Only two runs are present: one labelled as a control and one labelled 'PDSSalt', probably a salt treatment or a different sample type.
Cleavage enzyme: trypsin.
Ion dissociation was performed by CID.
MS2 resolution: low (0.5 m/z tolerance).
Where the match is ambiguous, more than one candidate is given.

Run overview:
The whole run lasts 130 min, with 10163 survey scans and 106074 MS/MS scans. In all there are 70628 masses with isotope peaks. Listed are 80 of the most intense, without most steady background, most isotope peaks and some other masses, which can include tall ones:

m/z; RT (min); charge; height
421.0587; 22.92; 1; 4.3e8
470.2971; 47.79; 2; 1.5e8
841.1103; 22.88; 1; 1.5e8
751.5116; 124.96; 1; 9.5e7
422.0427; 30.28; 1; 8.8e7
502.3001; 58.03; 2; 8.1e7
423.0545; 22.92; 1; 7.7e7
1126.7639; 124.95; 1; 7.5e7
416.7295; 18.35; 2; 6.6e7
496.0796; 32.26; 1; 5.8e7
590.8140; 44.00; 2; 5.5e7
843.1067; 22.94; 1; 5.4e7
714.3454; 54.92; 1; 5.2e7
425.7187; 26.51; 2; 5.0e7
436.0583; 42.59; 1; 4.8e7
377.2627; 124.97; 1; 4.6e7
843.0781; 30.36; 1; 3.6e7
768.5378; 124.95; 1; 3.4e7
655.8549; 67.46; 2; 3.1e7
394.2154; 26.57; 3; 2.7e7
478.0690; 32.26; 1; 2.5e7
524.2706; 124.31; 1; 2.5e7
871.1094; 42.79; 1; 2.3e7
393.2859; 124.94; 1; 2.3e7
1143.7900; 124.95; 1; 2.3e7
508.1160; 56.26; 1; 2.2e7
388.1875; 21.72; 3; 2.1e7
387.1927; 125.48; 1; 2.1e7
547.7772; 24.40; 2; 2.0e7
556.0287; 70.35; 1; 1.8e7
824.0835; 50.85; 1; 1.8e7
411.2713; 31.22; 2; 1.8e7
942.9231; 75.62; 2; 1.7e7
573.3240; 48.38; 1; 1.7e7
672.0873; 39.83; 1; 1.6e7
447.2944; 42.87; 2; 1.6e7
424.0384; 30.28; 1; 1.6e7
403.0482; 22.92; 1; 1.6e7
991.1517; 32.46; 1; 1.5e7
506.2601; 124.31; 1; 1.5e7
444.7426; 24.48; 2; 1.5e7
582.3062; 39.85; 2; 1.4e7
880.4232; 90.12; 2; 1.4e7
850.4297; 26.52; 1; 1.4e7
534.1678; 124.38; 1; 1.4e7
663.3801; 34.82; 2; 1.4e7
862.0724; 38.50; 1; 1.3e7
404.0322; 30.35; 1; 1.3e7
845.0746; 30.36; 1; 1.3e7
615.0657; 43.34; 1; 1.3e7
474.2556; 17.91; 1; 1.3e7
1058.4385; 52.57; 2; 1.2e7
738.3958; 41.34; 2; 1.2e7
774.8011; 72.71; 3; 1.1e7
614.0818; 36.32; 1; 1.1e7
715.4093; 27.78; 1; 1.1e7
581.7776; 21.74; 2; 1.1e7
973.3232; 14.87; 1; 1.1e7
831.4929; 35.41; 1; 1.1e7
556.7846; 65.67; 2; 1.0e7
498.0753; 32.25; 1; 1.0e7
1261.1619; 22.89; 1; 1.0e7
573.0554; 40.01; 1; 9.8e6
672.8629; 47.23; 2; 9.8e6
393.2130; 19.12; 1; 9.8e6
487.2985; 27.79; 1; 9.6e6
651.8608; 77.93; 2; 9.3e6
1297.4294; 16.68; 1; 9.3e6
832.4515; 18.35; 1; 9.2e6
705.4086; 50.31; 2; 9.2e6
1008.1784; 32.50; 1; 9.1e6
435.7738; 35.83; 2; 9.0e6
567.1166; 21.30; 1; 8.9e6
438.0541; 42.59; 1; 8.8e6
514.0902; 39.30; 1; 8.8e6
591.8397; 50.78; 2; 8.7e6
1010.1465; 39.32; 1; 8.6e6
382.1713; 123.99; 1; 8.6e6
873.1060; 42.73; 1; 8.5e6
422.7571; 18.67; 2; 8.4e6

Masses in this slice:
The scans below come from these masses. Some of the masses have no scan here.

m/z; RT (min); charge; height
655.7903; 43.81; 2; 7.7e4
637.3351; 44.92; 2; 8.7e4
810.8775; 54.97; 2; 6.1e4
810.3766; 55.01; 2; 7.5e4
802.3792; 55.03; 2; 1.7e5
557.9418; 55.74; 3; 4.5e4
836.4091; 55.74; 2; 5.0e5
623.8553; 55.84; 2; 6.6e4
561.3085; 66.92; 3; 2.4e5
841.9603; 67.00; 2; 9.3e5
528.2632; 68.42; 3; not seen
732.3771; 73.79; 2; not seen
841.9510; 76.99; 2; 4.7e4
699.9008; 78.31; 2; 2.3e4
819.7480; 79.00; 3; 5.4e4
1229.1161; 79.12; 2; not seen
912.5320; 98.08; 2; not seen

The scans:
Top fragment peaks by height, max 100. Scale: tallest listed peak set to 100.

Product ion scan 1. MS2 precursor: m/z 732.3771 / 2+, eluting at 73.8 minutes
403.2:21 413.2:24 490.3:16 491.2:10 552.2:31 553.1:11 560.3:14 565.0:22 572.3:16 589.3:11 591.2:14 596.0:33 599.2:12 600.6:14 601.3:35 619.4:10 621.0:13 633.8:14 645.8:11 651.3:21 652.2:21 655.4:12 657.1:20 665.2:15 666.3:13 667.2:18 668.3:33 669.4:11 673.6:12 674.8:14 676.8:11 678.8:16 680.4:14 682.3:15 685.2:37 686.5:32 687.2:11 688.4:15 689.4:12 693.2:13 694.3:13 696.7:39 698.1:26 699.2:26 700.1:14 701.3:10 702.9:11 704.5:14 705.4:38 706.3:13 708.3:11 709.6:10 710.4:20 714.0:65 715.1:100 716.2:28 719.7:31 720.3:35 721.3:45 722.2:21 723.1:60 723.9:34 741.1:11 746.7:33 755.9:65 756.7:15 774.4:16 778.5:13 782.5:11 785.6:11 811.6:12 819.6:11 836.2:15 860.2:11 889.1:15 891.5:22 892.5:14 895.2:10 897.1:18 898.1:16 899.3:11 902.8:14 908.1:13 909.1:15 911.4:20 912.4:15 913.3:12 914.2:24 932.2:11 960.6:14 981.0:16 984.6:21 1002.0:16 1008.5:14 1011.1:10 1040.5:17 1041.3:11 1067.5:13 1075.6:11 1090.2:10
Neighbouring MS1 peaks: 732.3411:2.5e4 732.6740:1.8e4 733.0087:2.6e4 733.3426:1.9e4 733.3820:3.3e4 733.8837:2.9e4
ID: NSDAAILLLEEM[+15.9949]K as its M+1 isotope
Confidence: tentative
Marked peaks: 723.1 = parent-H2O 2+, 685.2 = b7, 552.2 = y4, 891.5 = y7, 911.4 = b9, 1040.5 = b10, 572.3 = b6, 912.4 = b9 iso1, 665.2 = y5, 892.5 = y7 iso1, 778.5 = y6, 1041.3 = b10 iso1, 1075.6 = y9, 553.1 = y4 iso1

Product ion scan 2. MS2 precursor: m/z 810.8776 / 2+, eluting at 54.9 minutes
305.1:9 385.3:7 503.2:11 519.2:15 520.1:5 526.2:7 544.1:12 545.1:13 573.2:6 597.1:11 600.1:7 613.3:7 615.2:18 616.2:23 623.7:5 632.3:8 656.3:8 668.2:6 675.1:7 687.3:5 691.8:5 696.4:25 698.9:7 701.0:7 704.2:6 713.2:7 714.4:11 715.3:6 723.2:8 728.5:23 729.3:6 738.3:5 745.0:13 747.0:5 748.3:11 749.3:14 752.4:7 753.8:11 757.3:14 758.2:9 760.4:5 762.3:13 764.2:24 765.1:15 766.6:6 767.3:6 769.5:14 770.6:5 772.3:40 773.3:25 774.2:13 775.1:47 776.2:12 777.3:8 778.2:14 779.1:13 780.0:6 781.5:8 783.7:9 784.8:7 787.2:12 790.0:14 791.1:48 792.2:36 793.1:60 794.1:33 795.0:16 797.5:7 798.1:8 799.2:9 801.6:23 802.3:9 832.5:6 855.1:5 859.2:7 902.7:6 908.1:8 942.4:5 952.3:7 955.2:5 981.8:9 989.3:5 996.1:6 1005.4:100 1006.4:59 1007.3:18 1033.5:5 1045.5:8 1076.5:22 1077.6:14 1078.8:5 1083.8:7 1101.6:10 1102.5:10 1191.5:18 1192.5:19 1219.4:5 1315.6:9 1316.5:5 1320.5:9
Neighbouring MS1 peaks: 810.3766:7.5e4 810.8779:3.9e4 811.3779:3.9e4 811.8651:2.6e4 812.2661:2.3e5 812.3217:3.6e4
ID: LDAEDAPM[+15.9949]EIDVSAK as its M+1 isotope
Confidence: confident
Marked peaks: 1005.4 = y9, 1006.4 = y9 iso1, 696.4 = y13 2+, 801.6 = parent-H2O 2+, 1076.5 = y10, 1191.5 = y11, 615.2 = b6, 519.2 = y5, 1077.6 = y10 iso1, 544.1 = b5, 503.2 = y9 2+, 753.8 = y14 2+, 1315.6 = b12, 1320.5 = y12, 305.1 = y3, 632.3 = y6, 859.2 = b8, 526.2 = b5-H2O, 520.1 = y5 iso1, 1316.5 = b12 iso1

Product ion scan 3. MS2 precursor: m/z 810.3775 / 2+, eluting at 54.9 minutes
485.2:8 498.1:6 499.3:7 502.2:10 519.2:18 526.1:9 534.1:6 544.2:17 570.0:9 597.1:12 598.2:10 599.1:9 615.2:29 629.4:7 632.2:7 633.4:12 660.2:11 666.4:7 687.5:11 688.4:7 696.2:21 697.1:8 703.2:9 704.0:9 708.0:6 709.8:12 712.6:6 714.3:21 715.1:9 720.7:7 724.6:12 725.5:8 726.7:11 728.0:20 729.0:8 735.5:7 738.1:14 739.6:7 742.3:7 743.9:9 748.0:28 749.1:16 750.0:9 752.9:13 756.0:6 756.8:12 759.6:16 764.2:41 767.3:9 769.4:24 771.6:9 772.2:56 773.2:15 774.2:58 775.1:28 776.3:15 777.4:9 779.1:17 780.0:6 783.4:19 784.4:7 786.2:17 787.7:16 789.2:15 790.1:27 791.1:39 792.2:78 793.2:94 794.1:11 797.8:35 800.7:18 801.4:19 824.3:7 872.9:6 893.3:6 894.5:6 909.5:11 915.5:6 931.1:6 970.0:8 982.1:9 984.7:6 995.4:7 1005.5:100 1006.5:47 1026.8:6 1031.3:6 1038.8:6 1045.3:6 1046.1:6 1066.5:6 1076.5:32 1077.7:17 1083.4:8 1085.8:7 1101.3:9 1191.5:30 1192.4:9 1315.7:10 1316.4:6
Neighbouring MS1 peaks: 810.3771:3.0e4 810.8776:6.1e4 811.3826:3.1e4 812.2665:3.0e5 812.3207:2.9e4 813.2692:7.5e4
ID: LDAEDAPM[+15.9949]EIDVSAK
Confidence: confident
Marked peaks: 1005.5 = y9, 1006.5 = y9 iso1, 1076.5 = y10, 1191.5 = y11, 615.2 = b6, 801.4 = parent-H2O 2+, 519.2 = y5, 1077.7 = y10 iso1, 544.2 = b5, 597.1 = b6-H2O, 502.2 = y5-NH3, 526.1 = b5-H2O, 1192.4 = y11 iso1, 1083.4 = b10-H2O, 632.2 = y6

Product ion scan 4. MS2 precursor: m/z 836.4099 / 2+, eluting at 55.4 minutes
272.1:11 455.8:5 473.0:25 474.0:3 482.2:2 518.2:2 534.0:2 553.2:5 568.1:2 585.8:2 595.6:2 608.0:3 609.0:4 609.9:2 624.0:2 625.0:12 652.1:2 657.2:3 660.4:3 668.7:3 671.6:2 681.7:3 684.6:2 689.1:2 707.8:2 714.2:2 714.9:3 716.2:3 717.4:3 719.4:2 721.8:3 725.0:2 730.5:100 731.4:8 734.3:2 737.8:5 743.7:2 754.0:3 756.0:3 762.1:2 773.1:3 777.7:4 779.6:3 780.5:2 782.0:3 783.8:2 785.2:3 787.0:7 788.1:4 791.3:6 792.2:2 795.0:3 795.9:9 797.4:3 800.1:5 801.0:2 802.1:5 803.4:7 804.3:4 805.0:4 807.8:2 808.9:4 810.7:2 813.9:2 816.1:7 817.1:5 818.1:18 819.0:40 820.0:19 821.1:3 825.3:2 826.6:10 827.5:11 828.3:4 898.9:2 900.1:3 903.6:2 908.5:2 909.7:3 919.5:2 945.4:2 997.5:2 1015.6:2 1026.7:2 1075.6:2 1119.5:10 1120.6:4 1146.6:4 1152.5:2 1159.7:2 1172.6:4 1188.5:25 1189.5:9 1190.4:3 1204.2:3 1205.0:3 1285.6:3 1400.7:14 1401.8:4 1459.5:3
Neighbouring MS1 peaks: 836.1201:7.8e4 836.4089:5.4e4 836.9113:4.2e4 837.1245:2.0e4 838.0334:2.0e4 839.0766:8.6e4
ID: VLPGDAPNPNYFDPR
Confidence: confident
Marked peaks: 730.5 = y13 2+, 1400.7 = b13, 272.1 = y2, 827.5 = parent-H2O 2+, 1119.5 = y9, 553.2 = b6, 1401.8 = b13 iso1, 1172.6 = y10-H2O, 1285.6 = b12, 908.5 = y7

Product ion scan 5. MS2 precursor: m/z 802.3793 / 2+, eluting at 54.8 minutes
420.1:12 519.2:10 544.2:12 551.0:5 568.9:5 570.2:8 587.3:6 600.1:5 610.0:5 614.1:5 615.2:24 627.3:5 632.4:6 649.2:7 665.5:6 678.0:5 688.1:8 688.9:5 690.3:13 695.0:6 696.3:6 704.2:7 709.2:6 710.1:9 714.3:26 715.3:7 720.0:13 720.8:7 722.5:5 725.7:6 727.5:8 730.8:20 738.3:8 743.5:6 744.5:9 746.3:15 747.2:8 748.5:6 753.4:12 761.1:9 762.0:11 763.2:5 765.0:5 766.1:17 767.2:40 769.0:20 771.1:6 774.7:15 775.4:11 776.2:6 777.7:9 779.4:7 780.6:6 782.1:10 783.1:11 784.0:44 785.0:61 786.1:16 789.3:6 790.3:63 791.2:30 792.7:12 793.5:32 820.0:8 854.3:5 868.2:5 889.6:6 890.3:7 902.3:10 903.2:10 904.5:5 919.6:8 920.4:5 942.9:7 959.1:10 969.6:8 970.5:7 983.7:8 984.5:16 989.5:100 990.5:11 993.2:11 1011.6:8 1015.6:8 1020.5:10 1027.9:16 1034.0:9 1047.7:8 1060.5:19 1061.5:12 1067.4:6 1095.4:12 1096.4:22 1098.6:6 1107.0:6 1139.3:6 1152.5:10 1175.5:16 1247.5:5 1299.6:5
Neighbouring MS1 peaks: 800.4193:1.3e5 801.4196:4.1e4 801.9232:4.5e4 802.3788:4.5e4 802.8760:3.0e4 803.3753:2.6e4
Against scan 3, this peptide measures about 16.00 Da lighter. Recurring here: that scan's b5, b6, y5 and y6. Moved by the same mass: that scan's y9 to 989.5, y10 to 1060.5, y11 to 1175.5.
ID: LDAEDAPMEIDVSAK
Confidence: confident
Marked peaks: 989.5 = y9, 793.5 = parent-H2O 2+, 615.2 = b6, 1060.5 = y10, 1175.5 = y11, 544.2 = b5, 1061.5 = y10 iso1, 990.5 = y9 iso1, 519.2 = y5, 587.3 = a6, 1067.4 = b10-H2O, 632.4 = y6, 1299.6 = b12

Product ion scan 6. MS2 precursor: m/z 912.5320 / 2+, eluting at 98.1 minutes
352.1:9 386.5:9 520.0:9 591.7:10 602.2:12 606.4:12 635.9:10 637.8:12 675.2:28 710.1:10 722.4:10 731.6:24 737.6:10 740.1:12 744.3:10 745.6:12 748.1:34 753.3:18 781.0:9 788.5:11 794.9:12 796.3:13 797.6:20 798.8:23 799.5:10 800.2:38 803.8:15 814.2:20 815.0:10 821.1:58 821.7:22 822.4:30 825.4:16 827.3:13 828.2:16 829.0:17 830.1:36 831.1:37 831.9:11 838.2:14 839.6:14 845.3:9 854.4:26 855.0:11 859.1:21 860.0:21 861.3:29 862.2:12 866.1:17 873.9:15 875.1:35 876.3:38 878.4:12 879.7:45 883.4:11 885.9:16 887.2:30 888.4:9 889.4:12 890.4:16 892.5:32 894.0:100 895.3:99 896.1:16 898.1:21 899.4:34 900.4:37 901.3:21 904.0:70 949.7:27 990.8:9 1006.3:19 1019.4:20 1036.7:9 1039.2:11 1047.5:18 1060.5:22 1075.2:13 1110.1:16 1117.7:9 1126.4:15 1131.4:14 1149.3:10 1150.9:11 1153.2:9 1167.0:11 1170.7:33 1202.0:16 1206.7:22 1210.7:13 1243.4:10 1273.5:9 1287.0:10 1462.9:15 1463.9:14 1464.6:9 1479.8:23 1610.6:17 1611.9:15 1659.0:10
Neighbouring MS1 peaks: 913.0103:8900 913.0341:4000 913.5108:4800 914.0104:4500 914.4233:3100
ID: DLVNLVVVAGLLNAAQSK
Confidence: leaning
Could also be: NLHVRRFADLLGLTAK [doubtful]
Marked peaks (top candidate): 904.0 = parent-H2O 2+, 1170.7 = y12, 731.6 = y7, 1206.7 = b12, 753.3 = b7, 1462.9 = b15, 1463.9 = b15 iso1, 855.0 = y17 2+

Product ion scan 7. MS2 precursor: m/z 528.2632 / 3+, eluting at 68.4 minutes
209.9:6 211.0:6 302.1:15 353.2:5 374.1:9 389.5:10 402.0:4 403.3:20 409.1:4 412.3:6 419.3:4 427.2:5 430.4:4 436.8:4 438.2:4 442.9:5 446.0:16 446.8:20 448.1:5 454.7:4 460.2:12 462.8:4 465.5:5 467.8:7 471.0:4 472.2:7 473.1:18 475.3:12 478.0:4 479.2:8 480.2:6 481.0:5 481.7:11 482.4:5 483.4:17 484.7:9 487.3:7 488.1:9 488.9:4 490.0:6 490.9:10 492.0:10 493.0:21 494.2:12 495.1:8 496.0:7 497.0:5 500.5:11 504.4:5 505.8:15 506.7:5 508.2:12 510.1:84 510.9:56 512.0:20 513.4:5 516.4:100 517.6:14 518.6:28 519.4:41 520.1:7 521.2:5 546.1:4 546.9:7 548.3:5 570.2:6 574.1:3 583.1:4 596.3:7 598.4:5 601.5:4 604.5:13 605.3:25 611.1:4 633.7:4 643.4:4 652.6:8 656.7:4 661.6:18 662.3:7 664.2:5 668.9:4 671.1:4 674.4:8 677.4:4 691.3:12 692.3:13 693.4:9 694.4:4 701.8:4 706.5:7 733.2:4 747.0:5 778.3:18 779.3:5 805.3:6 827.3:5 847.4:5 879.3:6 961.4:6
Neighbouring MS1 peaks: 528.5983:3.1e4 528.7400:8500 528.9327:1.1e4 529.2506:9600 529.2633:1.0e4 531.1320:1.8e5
ID: QFSAEEISSMVLNK
Confidence: fairly confident
Marked peaks: 605.3 = b11 2+, 403.3 = b7 2+, 473.1 = y4, 778.3 = y7, 692.3 = b6, 604.5 = y5, 691.3 = y6, 389.5 = y7 2+, 374.1 = y3, 805.3 = b7, 779.3 = y7 iso1

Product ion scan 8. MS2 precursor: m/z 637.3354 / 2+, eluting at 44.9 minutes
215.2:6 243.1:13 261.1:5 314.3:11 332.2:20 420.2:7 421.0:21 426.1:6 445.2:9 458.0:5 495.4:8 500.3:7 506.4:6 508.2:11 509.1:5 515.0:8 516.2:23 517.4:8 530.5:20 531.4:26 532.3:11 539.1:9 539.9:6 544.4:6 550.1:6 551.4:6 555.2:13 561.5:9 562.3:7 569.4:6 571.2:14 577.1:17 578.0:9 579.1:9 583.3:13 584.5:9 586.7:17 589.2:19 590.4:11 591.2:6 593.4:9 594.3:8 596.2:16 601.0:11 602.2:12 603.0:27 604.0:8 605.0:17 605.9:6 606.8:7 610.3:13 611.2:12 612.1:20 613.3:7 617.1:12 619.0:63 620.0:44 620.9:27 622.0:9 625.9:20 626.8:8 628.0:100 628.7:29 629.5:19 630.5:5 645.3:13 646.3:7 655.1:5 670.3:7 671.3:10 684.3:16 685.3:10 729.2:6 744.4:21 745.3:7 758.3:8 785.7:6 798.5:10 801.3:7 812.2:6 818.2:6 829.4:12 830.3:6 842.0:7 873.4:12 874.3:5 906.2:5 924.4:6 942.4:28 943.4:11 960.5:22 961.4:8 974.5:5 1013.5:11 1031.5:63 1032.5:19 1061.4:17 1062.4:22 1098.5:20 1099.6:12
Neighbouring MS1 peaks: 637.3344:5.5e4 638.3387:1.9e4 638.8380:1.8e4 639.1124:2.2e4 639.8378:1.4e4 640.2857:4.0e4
ID: LEASEVEAIANK
Confidence: confident
Marked peaks: 628.0 = parent-H2O 2+, 1031.5 = y10, 942.4 = b9, 516.2 = y5 or y10 2+, 960.5 = y9, 744.4 = y7, 332.2 = y3, 1032.5 = y10 iso1, 243.1 = b2, 645.3 = y6, 829.4 = b8, 873.4 = y8, 943.4 = b9 iso1, 1013.5 = b10, 445.2 = y4, 758.3 = b7, 961.4 = y9 iso1, 745.3 = y7 iso1, 801.3 = a8, 924.4 = b9-H2O, 215.2 = a2, 830.3 = b8 iso1, 261.1 = y2, 874.3 = y8 iso1

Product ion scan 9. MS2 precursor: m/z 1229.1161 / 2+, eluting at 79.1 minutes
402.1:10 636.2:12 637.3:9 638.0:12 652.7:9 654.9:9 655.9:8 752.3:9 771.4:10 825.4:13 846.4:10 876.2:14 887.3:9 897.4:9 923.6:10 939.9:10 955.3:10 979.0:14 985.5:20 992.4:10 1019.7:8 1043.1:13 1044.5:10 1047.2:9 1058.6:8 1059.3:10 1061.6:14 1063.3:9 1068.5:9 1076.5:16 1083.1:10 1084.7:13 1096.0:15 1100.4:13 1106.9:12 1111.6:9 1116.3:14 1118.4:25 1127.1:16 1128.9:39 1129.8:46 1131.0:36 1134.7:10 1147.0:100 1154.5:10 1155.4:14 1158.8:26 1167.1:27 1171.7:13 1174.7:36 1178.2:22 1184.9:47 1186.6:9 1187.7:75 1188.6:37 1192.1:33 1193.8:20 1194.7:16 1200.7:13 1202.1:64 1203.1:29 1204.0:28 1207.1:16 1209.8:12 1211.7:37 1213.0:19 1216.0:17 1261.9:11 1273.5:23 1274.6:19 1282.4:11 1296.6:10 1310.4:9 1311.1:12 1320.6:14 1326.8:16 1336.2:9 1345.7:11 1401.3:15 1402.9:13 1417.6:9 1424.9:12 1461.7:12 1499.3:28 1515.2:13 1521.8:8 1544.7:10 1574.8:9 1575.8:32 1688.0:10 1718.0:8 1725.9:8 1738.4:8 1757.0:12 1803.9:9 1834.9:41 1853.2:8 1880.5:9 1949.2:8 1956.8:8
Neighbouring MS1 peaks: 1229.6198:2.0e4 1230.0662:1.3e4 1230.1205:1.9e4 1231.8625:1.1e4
ID: ISPDPIFLTAESSTTGGFYAINR
Confidence: fairly confident
Marked peaks: 1184.9 = b11, 1834.9 = y17, 1128.9 = y21 2+, 1273.5 = y12, 1274.6 = y12 iso1, 1402.9 = y13, 636.2 = y5, 402.1 = y3, 1688.0 = y16, 897.4 = y8, 752.3 = b7-H2O, 1186.6 = y11, 1574.8 = y15, 1803.9 = b18-H2O

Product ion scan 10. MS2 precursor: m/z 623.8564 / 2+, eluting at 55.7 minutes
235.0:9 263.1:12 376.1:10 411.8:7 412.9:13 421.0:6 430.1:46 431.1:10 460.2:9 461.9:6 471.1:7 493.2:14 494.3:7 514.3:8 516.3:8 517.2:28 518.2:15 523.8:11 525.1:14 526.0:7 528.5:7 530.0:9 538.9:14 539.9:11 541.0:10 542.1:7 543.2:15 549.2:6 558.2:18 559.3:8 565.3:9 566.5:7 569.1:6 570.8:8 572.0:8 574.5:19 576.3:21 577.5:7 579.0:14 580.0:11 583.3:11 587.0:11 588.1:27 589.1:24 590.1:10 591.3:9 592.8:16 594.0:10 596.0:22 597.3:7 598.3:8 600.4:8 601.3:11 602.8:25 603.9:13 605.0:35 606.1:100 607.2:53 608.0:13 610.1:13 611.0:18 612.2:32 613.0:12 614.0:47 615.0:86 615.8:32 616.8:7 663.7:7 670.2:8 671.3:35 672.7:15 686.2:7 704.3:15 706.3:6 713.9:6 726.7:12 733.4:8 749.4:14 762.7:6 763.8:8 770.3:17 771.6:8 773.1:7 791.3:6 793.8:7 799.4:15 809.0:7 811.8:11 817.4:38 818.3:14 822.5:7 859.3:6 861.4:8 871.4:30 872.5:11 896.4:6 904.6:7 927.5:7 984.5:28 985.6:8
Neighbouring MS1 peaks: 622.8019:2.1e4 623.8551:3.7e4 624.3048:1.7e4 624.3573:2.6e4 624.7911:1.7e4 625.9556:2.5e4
ID: VYITVQLPDAK
Confidence: confident
Marked peaks: 615.0 = parent-H2O 2+, 430.1 = y4, 817.4 = b7, 671.3 = y6, 871.4 = y8, 984.5 = y9, 576.3 = b5, 574.5 = y10 2+, 770.3 = y7, 704.3 = b6, 799.4 = b7-H2O, 543.2 = y5, 818.3 = b7 iso1, 263.1 = b2, 872.5 = y8 iso1, 431.1 = y4 iso1, 376.1 = b3, 235.0 = a2, 985.6 = y9 iso1, 577.5 = b5 iso1, 896.4 = b8-H2O

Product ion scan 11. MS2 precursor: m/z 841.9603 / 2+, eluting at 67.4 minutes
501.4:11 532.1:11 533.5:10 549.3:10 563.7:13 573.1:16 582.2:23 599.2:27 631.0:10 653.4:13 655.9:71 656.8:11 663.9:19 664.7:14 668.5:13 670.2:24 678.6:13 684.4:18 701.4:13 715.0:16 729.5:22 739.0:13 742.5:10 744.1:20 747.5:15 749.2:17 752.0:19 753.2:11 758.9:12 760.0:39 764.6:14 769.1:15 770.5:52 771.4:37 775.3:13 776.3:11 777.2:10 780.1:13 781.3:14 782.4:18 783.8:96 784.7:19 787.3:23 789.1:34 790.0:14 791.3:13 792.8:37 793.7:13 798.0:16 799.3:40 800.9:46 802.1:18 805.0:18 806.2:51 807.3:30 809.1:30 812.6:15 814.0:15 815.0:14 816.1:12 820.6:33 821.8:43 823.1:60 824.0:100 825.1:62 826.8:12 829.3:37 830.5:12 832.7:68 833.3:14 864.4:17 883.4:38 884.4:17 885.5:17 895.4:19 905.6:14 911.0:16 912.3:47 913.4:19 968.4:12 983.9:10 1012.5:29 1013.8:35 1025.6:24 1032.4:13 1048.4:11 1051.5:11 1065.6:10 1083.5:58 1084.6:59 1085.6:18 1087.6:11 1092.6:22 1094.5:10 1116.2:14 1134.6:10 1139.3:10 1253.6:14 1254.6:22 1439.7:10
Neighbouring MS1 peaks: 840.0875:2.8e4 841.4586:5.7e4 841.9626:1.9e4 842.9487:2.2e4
ID: NQDAGLAELPATVAALK as its M+1 isotope
Confidence: confident
Marked peaks: 832.7 = parent-H2O 2+, 1083.5 = y11, 770.5 = y8, 912.3 = b9, 799.3 = b8, 883.4 = y9, 1012.5 = y10, 599.2 = b6, 670.2 = b7, 582.2 = b6-NH3, 913.4 = b9 iso1, 884.4 = y9 iso1, 1253.6 = y13, 501.4 = y5, 1439.7 = y15

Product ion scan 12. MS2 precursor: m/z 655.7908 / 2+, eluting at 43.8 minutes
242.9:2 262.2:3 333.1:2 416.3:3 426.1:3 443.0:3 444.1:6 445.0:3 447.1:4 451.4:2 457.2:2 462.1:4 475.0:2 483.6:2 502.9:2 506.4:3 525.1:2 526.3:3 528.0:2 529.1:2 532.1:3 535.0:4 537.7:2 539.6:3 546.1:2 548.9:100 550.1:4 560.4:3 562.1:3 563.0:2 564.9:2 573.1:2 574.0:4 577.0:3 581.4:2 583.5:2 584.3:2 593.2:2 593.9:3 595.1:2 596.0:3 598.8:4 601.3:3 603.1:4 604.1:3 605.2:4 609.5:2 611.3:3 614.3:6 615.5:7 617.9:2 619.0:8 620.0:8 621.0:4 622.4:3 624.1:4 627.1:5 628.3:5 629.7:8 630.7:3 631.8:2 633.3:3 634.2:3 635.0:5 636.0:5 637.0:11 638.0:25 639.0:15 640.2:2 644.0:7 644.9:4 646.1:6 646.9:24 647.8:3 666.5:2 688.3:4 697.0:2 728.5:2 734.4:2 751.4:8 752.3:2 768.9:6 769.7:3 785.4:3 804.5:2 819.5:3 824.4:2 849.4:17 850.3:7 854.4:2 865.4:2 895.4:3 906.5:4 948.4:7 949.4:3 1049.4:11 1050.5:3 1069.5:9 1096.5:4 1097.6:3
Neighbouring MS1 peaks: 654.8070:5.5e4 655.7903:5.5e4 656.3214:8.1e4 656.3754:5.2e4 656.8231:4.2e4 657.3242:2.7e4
ID: GGFTVDDEDIDK
Confidence: fairly confident
Marked peaks: 646.9 = parent-H2O 2+, 849.4 = y7, 1049.4 = y9 or b10, 850.3 = y7 iso1, 948.4 = y8, 444.1 = b5-H2O, 949.4 = y8 iso1, 445.0 = b5-H2O iso1

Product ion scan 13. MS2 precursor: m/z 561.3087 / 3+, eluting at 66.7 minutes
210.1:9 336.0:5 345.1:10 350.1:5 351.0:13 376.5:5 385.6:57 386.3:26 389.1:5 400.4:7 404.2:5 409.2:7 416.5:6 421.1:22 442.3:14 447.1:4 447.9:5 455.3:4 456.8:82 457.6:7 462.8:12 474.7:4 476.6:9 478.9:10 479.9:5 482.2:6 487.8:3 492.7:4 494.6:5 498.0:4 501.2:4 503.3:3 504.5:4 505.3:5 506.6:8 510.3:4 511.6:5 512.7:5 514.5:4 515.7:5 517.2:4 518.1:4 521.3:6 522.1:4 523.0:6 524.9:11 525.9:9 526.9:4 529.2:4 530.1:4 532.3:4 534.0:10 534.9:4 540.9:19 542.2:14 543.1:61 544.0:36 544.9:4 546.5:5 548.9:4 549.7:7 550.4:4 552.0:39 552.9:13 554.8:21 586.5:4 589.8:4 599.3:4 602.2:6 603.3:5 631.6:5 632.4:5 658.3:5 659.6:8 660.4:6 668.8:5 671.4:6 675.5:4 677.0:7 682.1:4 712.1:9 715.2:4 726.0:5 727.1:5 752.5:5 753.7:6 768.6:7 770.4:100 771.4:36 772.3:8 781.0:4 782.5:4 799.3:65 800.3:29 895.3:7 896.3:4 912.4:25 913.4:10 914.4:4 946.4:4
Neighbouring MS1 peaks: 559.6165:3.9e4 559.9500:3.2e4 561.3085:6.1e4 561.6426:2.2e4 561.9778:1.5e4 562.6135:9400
ID: NQDAGLAELPATVAALK
Confidence: fairly confident
Marked peaks: 770.4 = y8, 456.8 = b9 2+, 799.3 = b8, 385.6 = y8 2+, 771.4 = y8 iso1, 800.3 = b8 iso1, 912.4 = b9, 540.9 = b11 2+, 542.2 = y11 2+, 442.3 = y9 2+, 913.4 = b9 iso1, 712.1 = b15 2+ or y15-NH3 2+, 599.3 = b6

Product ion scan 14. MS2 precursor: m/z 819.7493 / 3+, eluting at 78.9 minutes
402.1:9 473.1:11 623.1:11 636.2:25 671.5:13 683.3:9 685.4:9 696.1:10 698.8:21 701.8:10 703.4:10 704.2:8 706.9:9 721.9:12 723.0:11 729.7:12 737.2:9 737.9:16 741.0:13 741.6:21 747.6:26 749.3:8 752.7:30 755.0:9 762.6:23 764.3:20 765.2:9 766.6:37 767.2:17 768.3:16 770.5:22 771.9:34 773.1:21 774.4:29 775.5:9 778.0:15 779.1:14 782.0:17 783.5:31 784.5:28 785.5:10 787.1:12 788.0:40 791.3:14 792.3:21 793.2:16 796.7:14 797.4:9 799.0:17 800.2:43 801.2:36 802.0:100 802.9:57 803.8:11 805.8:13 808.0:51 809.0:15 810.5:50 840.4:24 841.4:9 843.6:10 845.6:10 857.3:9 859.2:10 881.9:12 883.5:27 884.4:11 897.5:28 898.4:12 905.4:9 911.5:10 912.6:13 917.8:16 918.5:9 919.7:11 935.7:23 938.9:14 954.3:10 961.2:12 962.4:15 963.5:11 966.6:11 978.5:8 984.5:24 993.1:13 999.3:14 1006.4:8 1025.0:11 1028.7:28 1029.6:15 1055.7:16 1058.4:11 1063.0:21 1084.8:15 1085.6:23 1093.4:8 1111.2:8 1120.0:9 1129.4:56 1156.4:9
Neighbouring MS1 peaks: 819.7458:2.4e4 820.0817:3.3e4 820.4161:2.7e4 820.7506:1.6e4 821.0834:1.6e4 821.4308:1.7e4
ID: ISPDPIFLTAESSTTGGFYAINR
Confidence: confident
Marked peaks: 1129.4 = y21 2+, 788.0 = y15 2+, 771.9 = b15-H2O 2+, 783.5 = y6, 897.5 = y8, 883.5 = b8, 984.5 = b9, 840.4 = y7, 770.5 = b7, 993.1 = b19 2+, 898.4 = y8 iso1, 884.4 = b8 iso1, 911.5 = b18 2+, 701.8 = y13 2+, 841.4 = y7 iso1

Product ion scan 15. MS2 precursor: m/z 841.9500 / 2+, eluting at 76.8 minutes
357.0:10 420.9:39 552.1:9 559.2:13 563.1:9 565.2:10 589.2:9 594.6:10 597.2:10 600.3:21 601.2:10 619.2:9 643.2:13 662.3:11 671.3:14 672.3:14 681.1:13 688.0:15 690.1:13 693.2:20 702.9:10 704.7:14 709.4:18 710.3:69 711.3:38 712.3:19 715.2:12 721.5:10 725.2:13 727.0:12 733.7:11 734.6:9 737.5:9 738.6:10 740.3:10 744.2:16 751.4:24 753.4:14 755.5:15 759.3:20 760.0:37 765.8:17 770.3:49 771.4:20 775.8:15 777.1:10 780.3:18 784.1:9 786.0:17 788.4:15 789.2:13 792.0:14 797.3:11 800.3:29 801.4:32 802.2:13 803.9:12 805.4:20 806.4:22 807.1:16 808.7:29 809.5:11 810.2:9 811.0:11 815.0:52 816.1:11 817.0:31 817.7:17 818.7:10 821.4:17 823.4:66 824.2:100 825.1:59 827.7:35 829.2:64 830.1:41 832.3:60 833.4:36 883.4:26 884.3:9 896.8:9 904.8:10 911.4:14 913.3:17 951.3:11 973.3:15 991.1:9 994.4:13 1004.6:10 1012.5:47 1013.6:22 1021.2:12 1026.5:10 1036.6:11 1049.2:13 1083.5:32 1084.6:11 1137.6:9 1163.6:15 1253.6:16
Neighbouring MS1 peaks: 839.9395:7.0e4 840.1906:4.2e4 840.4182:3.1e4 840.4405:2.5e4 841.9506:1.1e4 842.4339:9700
ID: N[+0.9840]QDAGLAELPATVAALK
Confidence: doubtful
Could also be: NQ[+0.9840]DAGLAELPATVAALK [doubtful]
Marked peaks (top candidate): 770.3 = y8, 1012.5 = y10, 1083.5 = y11, 800.3 = b8, 883.4 = y9, 1013.6 = y10 iso1, 600.3 = b6, 771.4 = y8 iso1, 913.3 = b9, 1253.6 = y13, 671.3 = b7, 643.2 = a7, 1084.6 = y11 iso1, 601.2 = b6 iso1, 884.3 = y9 iso1

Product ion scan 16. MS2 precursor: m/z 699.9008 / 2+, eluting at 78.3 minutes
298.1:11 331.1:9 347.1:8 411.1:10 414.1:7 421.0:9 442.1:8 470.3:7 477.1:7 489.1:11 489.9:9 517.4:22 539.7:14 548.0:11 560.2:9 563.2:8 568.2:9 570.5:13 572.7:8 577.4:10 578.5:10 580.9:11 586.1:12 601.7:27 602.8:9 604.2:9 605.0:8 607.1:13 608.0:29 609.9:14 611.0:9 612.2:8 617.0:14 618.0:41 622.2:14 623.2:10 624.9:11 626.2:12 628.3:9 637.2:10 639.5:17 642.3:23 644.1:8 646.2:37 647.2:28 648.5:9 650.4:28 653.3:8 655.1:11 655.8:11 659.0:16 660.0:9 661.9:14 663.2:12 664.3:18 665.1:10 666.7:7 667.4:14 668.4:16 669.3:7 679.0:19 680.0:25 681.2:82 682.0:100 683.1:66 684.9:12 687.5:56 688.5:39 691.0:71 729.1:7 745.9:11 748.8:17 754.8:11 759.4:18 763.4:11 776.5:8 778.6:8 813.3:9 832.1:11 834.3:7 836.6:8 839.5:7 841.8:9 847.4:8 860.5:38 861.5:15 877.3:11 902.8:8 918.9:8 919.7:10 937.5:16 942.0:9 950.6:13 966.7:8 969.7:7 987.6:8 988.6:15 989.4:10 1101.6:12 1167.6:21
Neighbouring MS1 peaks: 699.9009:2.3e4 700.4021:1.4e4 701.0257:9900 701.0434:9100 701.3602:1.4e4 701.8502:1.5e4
ID: ALLLQTLEDAVGR
Confidence: confident
Marked peaks: 691.0 = parent-H2O 2+, 860.5 = y8, 646.2 = y6, 608.0 = y11 2+, 517.4 = y5, 1167.6 = b11, 759.4 = y7, 988.6 = y9, 861.5 = y8 iso1, 1101.6 = y10, 298.1 = b3, 411.1 = b4, 989.4 = y9 iso1, 331.1 = y3, 969.7 = a9

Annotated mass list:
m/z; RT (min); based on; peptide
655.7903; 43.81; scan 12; GGFTVDDEDIDK
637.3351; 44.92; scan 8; LEASEVEAIANK
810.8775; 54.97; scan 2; LDAEDAPM[+15.9949]EIDVSAK as its M+1 isotope
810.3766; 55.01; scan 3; LDAEDAPM[+15.9949]EIDVSAK
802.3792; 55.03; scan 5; LDAEDAPMEIDVSAK
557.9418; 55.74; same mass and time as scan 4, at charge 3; VLPGDAPNPNYFDPR
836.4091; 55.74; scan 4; VLPGDAPNPNYFDPR
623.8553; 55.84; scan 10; VYITVQLPDAK
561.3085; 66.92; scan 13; NQDAGLAELPATVAALK
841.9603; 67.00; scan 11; NQDAGLAELPATVAALK as its M+1 isotope
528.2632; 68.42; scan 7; QFSAEEISSMVLNK
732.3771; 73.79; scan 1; NSDAAILLLEEM[+15.9949]K as its M+1 isotope (only a guess)
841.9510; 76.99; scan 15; N[+0.9840]QDAGLAELPATVAALK (only a guess)
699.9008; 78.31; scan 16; ALLLQTLEDAVGR
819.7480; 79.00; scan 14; ISPDPIFLTAESSTTGGFYAINR
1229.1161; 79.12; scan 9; ISPDPIFLTAESSTTGGFYAINR
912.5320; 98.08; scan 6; DLVNLVVVAGLLNAAQSK (uncertain)